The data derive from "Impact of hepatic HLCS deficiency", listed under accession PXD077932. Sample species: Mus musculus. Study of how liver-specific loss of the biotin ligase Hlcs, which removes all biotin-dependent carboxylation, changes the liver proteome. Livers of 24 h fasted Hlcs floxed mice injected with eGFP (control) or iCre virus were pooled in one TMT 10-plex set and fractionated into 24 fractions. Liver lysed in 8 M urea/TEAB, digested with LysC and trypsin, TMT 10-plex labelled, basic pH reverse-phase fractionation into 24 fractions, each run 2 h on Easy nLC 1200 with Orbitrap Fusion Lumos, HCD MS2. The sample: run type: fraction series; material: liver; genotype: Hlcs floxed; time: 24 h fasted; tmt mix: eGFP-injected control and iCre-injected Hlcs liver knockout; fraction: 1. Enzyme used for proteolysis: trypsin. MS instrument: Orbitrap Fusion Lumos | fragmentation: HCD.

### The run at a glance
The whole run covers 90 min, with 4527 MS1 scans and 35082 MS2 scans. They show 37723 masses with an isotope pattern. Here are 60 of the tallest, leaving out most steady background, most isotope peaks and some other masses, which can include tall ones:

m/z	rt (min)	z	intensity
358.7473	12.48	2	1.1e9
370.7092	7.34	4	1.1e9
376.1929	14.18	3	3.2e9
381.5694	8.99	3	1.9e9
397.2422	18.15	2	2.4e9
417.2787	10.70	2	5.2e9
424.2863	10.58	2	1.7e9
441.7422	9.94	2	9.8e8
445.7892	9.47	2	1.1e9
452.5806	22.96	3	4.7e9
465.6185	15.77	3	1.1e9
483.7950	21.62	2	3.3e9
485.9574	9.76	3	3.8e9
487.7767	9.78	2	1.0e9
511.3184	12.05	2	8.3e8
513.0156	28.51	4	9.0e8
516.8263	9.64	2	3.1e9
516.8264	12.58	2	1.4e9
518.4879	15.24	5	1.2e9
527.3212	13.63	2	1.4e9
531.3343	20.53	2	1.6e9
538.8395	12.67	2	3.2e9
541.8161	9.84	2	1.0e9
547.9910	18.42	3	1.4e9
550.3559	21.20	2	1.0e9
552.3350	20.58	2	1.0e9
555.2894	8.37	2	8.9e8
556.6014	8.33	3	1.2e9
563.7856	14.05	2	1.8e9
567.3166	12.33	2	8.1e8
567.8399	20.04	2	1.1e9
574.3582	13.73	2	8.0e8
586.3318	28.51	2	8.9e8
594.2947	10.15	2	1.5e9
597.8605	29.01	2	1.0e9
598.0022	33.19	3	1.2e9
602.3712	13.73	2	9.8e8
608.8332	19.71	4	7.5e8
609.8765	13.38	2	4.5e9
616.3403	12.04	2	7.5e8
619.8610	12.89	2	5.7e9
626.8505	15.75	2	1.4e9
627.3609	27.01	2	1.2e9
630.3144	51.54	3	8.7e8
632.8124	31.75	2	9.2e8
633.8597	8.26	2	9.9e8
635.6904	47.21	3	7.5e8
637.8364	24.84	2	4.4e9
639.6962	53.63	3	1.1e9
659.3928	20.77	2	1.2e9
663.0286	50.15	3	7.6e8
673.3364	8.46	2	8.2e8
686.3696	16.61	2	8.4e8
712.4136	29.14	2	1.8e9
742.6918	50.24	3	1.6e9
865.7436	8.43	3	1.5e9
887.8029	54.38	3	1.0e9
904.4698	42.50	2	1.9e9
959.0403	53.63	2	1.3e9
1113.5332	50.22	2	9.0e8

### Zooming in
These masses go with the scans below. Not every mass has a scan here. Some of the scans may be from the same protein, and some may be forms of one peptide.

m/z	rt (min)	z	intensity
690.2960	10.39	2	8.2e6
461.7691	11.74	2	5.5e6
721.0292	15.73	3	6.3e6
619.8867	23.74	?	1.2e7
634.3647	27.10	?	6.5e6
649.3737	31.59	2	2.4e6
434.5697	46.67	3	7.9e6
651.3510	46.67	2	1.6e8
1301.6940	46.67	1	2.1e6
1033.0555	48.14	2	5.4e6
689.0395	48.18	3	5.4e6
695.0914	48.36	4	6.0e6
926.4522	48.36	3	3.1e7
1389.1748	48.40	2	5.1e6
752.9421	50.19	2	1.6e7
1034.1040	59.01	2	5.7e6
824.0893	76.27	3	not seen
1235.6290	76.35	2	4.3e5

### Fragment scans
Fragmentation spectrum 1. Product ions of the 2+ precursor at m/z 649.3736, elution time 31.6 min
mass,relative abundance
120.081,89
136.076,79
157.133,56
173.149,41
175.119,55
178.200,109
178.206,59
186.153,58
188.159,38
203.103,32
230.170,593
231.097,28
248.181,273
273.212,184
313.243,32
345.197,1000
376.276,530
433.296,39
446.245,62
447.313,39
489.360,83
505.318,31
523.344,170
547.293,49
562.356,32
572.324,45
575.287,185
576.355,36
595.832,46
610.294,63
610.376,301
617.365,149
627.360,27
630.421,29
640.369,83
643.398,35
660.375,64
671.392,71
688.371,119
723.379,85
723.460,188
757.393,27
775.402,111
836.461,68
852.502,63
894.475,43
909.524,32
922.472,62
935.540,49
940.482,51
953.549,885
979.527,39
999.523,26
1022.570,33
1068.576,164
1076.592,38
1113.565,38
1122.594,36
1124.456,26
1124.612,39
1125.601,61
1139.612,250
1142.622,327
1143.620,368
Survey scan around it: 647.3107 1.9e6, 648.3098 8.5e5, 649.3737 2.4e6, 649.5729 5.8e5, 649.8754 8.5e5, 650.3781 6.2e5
Fragment matches:
b_1 345.197
y_6 953.549
tag ion 230.170
y_1 376.276
y_4 723.460
b_3 575.287
y_2 523.344
b_5 775.402
imm. F 120.081
parent-H2O²⁺ 640.369
y_5 852.502
b_6 922.472
b_2 446.245
a_3 547.293
y_6-H2O 935.540
a_6 894.475
internal TE-CO 203.103
internal TE 231.097
b_5-H2O 757.393
Match: (+229.16)-DTESLFK(+229.16), 50% / (+229.16)-DTELSFK(+229.16), 40%
Two adjacent residues could be the other way round.

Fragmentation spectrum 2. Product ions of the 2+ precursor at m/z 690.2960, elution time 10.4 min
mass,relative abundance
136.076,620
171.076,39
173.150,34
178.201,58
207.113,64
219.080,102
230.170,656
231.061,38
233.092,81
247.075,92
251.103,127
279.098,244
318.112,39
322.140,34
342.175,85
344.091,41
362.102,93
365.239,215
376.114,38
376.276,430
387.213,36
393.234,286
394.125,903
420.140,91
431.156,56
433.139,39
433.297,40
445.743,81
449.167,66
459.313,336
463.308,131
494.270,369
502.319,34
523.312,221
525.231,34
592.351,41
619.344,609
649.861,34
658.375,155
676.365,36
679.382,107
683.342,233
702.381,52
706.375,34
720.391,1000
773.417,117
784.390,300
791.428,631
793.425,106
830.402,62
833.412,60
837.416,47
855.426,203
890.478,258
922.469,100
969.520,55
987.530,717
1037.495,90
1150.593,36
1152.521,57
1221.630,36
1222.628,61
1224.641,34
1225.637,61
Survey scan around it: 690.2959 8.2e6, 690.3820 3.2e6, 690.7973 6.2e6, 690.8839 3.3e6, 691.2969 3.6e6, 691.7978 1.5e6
Fragment matches:
y_4-CH4SO 720.391
b_3 394.125
tag ion 230.170
y_5-CH4SO 791.428
imm. Y 136.076
y_3-CH4SO 619.344
y_1 376.276
y_2-CH4SO 459.313
y_4 784.390
b_2 279.098
y_3 683.342
y_2 523.312
y_5 855.426
a_2 251.103
y_6-CH4SO 922.469
internal DDM 362.102
y_7-CH4SO 1037.495
y_8-CH4SO 1152.521
y_5-H2O 837.416
internal DMA 318.112
internal DDMA 433.139
b_3-H2O 376.114
Match: YDDMATC(+57.02)M(+15.99)K(+229.16), 99%

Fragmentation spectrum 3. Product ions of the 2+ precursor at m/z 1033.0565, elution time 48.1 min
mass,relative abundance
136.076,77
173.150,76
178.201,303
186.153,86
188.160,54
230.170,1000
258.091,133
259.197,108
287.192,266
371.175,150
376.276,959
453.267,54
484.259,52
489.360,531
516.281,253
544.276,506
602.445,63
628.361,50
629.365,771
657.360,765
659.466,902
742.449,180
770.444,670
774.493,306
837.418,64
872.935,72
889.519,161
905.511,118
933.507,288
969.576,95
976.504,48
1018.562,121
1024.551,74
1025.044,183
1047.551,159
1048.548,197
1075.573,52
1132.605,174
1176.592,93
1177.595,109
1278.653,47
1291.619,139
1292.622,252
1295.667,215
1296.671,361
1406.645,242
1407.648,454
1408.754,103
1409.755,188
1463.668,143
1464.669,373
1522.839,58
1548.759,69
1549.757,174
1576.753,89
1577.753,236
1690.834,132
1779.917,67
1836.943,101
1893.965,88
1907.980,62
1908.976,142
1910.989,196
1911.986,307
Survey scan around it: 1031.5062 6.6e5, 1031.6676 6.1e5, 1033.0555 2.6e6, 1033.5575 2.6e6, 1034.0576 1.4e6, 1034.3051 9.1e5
Fragment matches:
tag ion 230.170
y_1 376.276
y_4 659.466
a_4 629.365
b_4 657.360
b_5 770.444
y_2 489.360
b_3 544.276
y_5 774.493
b_6 933.507
b_1 287.192
a_3 516.281
b_10 1406.645
y_9 1295.667
b_7 iso1 1048.548
a_5 742.449
y_8 1132.605
y_6 889.519
b_7 1047.551
internal PC(+57.02)I 371.175
b_11 1463.668
b_9 1291.619
internal PC(+57.02) 258.091
y_7 1018.562
a_6 905.511
b_8 iso1 1177.595
a_1 259.197
y_10 1408.754
b_8 1176.592
b_12 1576.753
imm. Y 136.076
parent-NH3²⁺ 1024.551
a_12 1548.759
y_3 602.445
internal PC(+57.02)II 484.259
y_9-NH3 1278.653
Match: (+229.16)-GPC(+57.02)IIYNEDN(+0.98)GIIK(+229.16), 99%

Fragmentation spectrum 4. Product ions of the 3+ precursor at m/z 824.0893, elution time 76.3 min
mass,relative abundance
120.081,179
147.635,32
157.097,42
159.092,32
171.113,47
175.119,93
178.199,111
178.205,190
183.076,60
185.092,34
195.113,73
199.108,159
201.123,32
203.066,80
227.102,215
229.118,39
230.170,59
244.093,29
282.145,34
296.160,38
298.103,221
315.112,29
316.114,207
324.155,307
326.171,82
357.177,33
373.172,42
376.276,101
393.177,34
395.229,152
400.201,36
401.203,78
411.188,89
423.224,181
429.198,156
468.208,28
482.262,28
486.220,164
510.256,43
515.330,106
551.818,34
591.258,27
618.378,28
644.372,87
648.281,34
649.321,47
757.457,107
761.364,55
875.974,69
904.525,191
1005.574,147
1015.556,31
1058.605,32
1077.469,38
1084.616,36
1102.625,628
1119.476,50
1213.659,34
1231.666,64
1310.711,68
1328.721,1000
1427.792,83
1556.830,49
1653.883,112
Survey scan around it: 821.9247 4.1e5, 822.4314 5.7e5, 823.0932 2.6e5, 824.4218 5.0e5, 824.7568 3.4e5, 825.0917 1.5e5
Fragment matches:
y_11 1328.721
y_9 1102.625
internal PPE 324.155
b_3-H2O 298.103
internal PE 227.102
b_3 316.114
y_7 904.525
internal PPEV 423.224
imm. F 120.081
b_5 486.220
internal PT 199.108
b_4 429.198
y_8 1005.574
y_14 1653.883
y_6 757.457
y_4 515.330
y_1 175.119
b_4-H2O 411.188
y_5 644.372
y_12 1427.792
internal PEV 326.171
internal SD 203.066
a_4 401.203
internal PP 195.113
y_15²⁺ 875.974
y_11-H2O 1310.711
y_10 1231.666
b_2-H2O 183.076
y_13 1556.830
internal PPEVPE 649.321
internal LG 171.113
internal SDLG 373.172
internal SP-CO 157.097
internal DL 229.118
y_9-H2O 1084.616
y_9²⁺ 551.818
y_10-H2O 1213.659
internal SP 185.092
internal SPP 282.145
internal LEN 357.177
internal DL-CO 201.123
internal EN 244.093
b_5-H2O 468.208
Match: (+42.01)-ASDLGFSPPEVPEPTFLENLLR, 99%

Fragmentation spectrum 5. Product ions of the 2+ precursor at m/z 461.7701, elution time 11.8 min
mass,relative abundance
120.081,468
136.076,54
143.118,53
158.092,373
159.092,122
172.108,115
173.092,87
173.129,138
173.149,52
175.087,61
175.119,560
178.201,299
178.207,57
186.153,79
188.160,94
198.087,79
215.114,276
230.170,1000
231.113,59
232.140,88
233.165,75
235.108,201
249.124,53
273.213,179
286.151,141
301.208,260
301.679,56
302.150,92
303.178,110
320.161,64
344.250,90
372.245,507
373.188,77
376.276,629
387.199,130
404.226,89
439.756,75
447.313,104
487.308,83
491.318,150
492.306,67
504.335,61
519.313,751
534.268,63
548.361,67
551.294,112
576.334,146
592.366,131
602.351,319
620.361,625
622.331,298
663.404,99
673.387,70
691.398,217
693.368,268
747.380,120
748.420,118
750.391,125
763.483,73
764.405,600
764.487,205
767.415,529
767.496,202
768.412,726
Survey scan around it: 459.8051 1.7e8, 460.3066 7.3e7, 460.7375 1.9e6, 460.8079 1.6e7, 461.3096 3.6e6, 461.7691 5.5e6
Fragment matches:
tag ion 230.170
b_3 519.313
b_4 620.361
y_1 175.119
b_2 372.245
imm. F 120.081
y_1-NH3 158.092
b_4-H2O 602.351
y_6 622.331
y_2-NH3 215.114
b_1 301.208
b_5 691.398
a_1 273.213
a_3 491.318
y_3-NH3 286.151
a_4 592.366
y_4-NH3 387.199
b_6 748.420
y_5 551.294
y_3 303.178
a_5 663.404
internal AFT-H2O 302.150
a_2 344.250
y_4 404.226
y_2 232.140
internal TA 173.092
b_5-H2O 673.387
internal AFT 320.161
y_5-NH3 534.268
internal FT-H2O 231.113
internal FT 249.124
Match: (+229.16)-AAFTAGR, 99%

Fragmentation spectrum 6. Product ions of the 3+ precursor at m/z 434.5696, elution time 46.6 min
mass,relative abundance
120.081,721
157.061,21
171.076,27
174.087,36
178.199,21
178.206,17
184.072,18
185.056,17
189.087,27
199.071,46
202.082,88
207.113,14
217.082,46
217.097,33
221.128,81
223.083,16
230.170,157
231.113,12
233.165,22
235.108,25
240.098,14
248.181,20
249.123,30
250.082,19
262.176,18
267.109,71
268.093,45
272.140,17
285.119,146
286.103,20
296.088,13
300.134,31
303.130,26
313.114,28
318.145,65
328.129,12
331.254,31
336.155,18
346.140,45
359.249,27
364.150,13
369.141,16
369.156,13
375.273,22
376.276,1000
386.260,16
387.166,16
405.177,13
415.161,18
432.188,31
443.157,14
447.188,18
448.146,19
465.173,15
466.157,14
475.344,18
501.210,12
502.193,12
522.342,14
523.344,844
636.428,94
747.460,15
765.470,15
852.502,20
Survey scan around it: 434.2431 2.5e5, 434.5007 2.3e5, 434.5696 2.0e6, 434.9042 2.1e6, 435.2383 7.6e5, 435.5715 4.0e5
Fragment matches:
y_1 376.276
y_2 523.344
imm. F 120.081
tag ion 230.170
b_3-H2O 285.119
y_3 636.428
b_2 202.082
internal TF-CO 221.128
internal STF-H2O 318.145
internal SE 217.082
internal SE-H2O 199.071
internal FSE-H2O 346.140
a_2 174.087
internal FS-H2O 217.097
b_4-H2O 432.188
internal TF 249.123
internal ST-H2O 171.076
internal ST 189.087
y_1-NH3 359.249
b_3 303.130
internal FS 235.108
b_3-NH3 286.103
y_5 852.502
y_2²⁺ 262.176
internal STF 336.155
b_2-H2O 184.072
b_2-NH3 185.056
y_4-H2O 747.460
y_4 765.470
internal FS-CO 207.113
internal FSE 364.150
internal TF-H2O 231.113
Match: NSTFSELFK(+229.16), 99%

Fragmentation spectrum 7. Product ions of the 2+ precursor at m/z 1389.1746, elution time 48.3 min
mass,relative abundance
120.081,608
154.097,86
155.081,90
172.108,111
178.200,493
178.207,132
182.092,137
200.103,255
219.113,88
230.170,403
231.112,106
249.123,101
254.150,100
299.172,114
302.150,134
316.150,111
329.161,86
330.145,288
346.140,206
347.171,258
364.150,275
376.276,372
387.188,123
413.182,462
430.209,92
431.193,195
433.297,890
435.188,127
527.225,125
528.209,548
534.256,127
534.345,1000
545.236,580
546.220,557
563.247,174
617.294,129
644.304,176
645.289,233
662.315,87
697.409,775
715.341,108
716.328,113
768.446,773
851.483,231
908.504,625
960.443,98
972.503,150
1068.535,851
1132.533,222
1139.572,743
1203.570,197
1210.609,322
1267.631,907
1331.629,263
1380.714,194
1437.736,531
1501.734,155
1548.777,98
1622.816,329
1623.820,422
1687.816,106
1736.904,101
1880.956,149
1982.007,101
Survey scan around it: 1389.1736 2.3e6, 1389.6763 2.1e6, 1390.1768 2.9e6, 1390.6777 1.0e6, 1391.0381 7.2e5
Fragment matches:
y_3 534.345
y_11-CH4SO 1267.631
y_2 433.297
y_8-CH4SO 1068.535
y_4 697.409
y_5 768.446
y_9-CH4SO 1139.572
y_7-CH4SO 908.504
imm. F 120.081
b_5-H2O 545.236
b_5-NH3 546.220
y_13-CH4SO 1437.736
y_15-CH4SO iso1 1623.820
tag ion 230.170
y_1 376.276
y_15-CH4SO 1622.816
y_10-CH4SO 1210.609
b_3-NH3 330.145
internal FTD 364.150
y_11 1331.629
b_3 347.171
b_2 200.103
b_6-NH3 645.289
y_6-CH4SO 851.483
y_8 1132.533
internal FTD-H2O 346.140
y_9 1203.570
b_4-NH3 431.193
y_12-CH4SO 1380.714
b_6-H2O 644.304
b_5 563.247
y_13 1501.734
y_7 972.503
b_2-H2O 182.092
internal AFTD 435.188
internal TDVA 387.188
internal LGQ 299.172
b_7-NH3 716.328
a_2 172.108
internal TDV 316.150
b_7-H2O 715.341
internal FT-H2O 231.112
internal FT 249.123
b_10-H2O 960.443
b_4-H2O 430.209
internal AF 219.113
b_6 662.315
b_3-H2O 329.161
Match: QAFTDVATGSLGQGLGAAC(+57.02)GM(+15.99)AYTGK(+229.16), 99%

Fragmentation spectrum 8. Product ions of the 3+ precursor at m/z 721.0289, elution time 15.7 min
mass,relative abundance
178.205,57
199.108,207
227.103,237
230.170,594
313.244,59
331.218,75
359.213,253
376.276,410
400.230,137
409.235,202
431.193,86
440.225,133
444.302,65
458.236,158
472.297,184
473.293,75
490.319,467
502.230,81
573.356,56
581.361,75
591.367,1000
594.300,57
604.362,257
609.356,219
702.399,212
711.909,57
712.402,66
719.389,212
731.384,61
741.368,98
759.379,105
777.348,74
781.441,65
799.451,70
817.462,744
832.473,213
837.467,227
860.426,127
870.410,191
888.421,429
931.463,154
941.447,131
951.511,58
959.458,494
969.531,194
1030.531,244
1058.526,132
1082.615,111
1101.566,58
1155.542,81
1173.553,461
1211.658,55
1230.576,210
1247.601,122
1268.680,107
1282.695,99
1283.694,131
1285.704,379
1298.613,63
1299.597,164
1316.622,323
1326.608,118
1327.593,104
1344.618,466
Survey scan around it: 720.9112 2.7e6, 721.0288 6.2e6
Fragment matches:
y_3 591.367
y_5 817.462
tag ion 230.170
b_9 959.458
y_2 490.319
b_13 1344.618
b_11 1173.553
b_8 888.421
y_1 376.276
a_13 1316.622
a_10 1030.531
internal PE 227.103
y_4-H2O 702.399
b_12 1230.576
internal PE-CO 199.108
y_5²⁺ 409.235
b_8-H2O 870.410
b_4 458.236
a_9 931.463
y_5-H2O²⁺ 400.230
b_4-H2O 440.225
b_10 1058.526
b_9-H2O 941.447
a_8 860.426
b_13-H2O 1326.608
b_7 759.379
b_13-NH3 1327.593
b_7-H2O 741.368
internal PGFE 431.193
b_11-H2O 1155.542
internal PGFEA 502.230
y_2-NH3 473.293
b_15-NH3²⁺ 777.348
y_5-H2O 799.451
a_7 731.384
b_6-H2O 594.300
y_3-H2O 573.356
Match: ETARPGFEAVDGNPETNK(+229.16), 99%

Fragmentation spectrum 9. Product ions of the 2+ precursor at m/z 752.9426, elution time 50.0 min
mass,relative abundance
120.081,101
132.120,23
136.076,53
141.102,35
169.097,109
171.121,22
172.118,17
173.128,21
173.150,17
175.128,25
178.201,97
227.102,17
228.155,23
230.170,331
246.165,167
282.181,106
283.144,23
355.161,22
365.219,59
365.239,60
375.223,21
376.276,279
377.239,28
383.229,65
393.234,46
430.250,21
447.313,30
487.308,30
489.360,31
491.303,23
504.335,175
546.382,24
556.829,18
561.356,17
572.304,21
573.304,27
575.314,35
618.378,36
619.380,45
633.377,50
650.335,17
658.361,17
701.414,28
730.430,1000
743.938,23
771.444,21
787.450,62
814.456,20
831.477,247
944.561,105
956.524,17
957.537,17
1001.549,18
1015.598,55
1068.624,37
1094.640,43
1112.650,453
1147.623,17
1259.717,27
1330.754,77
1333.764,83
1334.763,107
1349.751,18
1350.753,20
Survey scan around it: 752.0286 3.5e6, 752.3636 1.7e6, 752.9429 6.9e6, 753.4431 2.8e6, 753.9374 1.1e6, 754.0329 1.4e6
Fragment matches:
y_4 730.430
y_8 1112.650
tag ion 230.170
y_1 376.276
y_5 831.477
y_2 504.335
internal PA 169.097
internal PAL 282.181
y_6 944.561
internal PALT 383.229
a_1 365.239
y_7 1015.598
imm. Y 136.076
y_3 633.377
b_1 393.234
y_8-H2O 1094.640
internal PA-CO 141.102
y_2-NH3 487.308
parent-H2O²⁺ 743.938
internal PEQ 355.161
y_5-NH3 814.456
b_7 1001.549
y_8²⁺ 556.829
internal PE 227.102
Match: (+229.16)-YPALTPEQK(+229.16), 99%

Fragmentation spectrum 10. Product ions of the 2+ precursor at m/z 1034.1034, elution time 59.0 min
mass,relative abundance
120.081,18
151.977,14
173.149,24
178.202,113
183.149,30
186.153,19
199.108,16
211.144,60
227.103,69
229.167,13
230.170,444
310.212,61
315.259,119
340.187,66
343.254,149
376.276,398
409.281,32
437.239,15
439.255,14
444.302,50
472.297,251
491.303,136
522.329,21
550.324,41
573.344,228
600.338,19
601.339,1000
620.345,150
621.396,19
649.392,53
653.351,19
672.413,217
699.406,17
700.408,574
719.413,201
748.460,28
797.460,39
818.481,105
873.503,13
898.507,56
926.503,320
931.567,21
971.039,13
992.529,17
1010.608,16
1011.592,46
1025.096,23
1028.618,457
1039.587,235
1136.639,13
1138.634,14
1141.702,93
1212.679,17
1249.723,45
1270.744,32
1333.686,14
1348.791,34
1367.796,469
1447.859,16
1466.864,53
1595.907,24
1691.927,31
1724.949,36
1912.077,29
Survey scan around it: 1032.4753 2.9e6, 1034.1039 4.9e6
Fragment matches:
b_3 601.339
b_4 700.408
y_10 1367.796
y_7 1028.618
tag ion 230.170
y_1 376.276
b_6 926.503
b_2 472.297
b_7 1039.587
a_3 573.344
a_4 672.413
y_4 719.413
y_3 620.345
b_1 343.254
y_2 491.303
a_1 315.259
y_5 818.481
y_8 1141.702
internal PE 227.103
internal PEL 340.187
internal PLV 310.212
internal LP 211.144
a_6 898.507
y_11 1466.864
internal PELPLV 649.392
a_2 444.302
y_7-NH3 1011.592
b_9 1249.723
internal PELPL 550.324
b_5 797.460
y_13 1724.949
b_10 1348.791
internal PLVV 409.281
y_9 1270.744
b_13 1691.927
internal LP-CO 183.149
y_12 1595.907
parent-H2O²⁺ 1025.096
y_6 931.567
internal PLVVED 653.351
y_7-H2O 1010.608
b_11 1447.859
internal PE-CO 199.108
internal PELP 437.239
internal VPEL 439.255
b_8 1136.639
Match: (+229.16)-IEEVPELPLVVEDK(+229.16), 99%

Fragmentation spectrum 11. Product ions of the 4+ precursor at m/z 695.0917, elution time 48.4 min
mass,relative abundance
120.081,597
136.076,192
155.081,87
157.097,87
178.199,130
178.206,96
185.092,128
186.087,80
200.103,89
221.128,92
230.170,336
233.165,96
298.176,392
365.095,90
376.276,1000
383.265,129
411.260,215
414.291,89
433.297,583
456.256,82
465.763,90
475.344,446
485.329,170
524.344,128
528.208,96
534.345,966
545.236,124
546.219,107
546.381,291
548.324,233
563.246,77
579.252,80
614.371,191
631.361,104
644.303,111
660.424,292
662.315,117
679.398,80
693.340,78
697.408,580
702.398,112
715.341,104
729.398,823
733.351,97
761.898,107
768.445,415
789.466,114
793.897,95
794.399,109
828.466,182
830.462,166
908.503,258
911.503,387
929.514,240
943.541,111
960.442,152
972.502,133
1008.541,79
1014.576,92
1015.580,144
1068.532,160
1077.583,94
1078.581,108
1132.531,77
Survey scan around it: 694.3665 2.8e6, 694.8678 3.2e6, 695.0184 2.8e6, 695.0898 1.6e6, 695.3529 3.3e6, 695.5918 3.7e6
The same neutral mass as scan 7, in a different charge state and at about the same time. Recurring here: scan 7's b_6, y_1, y_2, y_3, y_4, y_5, y_7 and y_8.
Fragment matches:
y_1 376.276
y_3 534.345
imm. F 120.081
y_2 433.297
y_4 697.408
y_5 768.445
tag ion 230.170
y_7-CH4SO 908.503
imm. Y 136.076
y_8-CH4SO 1068.532
b_10-H2O 960.442
y_7 972.502
b_5-H2O 545.236
b_6 662.315
b_6-H2O 644.303
b_5-NH3 546.219
b_7-H2O 715.341
b_7 733.351
internal C(+57.02)GM(+15.99) 365.095
b_2 200.103
y_4-H2O 679.398
internal GQ 186.087
y_8 1132.531
b_5 563.246
Match: QAFTDVATGSLGQGLGAAC(+57.02)GM(+15.99)AYTGK(+229.16), 90%

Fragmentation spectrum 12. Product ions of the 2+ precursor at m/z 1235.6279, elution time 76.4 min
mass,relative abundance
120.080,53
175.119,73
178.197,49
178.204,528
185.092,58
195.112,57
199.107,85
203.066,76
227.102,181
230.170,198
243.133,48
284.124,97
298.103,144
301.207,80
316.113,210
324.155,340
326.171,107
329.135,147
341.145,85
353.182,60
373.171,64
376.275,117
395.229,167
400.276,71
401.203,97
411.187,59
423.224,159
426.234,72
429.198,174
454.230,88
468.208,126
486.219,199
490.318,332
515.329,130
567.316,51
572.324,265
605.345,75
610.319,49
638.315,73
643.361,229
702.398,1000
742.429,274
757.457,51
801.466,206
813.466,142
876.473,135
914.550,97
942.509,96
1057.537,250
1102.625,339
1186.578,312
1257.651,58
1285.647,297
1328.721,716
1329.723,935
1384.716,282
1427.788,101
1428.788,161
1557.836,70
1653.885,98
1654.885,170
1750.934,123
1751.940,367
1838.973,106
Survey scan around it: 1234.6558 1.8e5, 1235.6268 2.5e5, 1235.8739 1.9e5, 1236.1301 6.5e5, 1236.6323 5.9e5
Same neutral mass as scan 4, in a different charge state and at about the same time. The peaks in common include scan 4's b_5, y_1, y_4, y_6, y_9, y_11, y_12 and y_14.
Fragment matches:
y_11 iso1 1329.723
y_11 1328.721
internal PPE 324.155
y_9 1102.625
b_3 316.113
b_5 486.219
b_4 429.198
y_14 iso1 1654.885
y_12 iso1 1428.788
internal PPEV 423.224
b_3-H2O 298.103
y_4 515.329
b_5-H2O 468.208
y_15 1750.934
internal PEV 326.171
y_12 1427.788
y_14 1653.885
a_4 401.203
y_1 175.119
internal SDLG 373.171
b_4-H2O 411.187
imm. F 120.080
y_6 757.457
Match: (+42.01)-ASDLGFSPPEVPEPTFLENLLR, 99%

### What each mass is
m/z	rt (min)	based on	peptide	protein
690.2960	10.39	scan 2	YDDMATC(+57.02)M(+15.99)K(+229.16)	Ywhaq
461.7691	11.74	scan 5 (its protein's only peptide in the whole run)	(+229.16)-AAFTAGR	Enoph1 (rests on one peptide)
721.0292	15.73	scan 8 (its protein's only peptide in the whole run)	ETARPGFEAVDGNPETNK(+229.16)	Gbf1 (rests on one peptide)
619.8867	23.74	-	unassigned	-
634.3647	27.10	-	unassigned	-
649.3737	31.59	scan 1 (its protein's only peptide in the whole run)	(+229.16)-DTESLFK(+229.16) (uncertain)	Iffo1, if the peptide is right (rests on one peptide)
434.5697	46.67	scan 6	NSTFSELFK(+229.16)	Tkt
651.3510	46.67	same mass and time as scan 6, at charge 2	NSTFSELFK(+229.16)	Tkt
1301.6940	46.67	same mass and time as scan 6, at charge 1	NSTFSELFK(+229.16)	Tkt
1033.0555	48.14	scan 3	(+229.16)-GPC(+57.02)IIYNEDN(+0.98)GIIK(+229.16)	Rpl4
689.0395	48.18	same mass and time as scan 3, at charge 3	(+229.16)-GPC(+57.02)IIYNEDN(+0.98)GIIK(+229.16)	Rpl4
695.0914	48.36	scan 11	QAFTDVATGSLGQGLGAAC(+57.02)GM(+15.99)AYTGK(+229.16)	Tkt
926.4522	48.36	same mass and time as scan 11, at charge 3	QAFTDVATGSLGQGLGAAC(+57.02)GM(+15.99)AYTGK(+229.16)	Tkt
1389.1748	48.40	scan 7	QAFTDVATGSLGQGLGAAC(+57.02)GM(+15.99)AYTGK(+229.16)	Tkt
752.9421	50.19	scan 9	(+229.16)-YPALTPEQK(+229.16)	Aldoa
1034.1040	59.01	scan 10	(+229.16)-IEEVPELPLVVEDK(+229.16)	Rpl4
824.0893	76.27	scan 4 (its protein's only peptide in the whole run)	(+42.01)-ASDLGFSPPEVPEPTFLENLLR	Manbal (rests on one peptide)
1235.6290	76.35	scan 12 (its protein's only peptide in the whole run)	(+42.01)-ASDLGFSPPEVPEPTFLENLLR	Manbal (rests on one peptide)

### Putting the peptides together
- Scans 3 and 10: 2 peptides of Large ribosomal subunit protein uL4 (Rpl4, Q9D8E6). These scans cover residues 144-157 and 206-219 of its 419 residues.
- Scans 6, 7 and 11: 2 peptides of Transketolase (Tkt, P40142). These scans cover residues 115-140 and 344-352 of its 623 residues.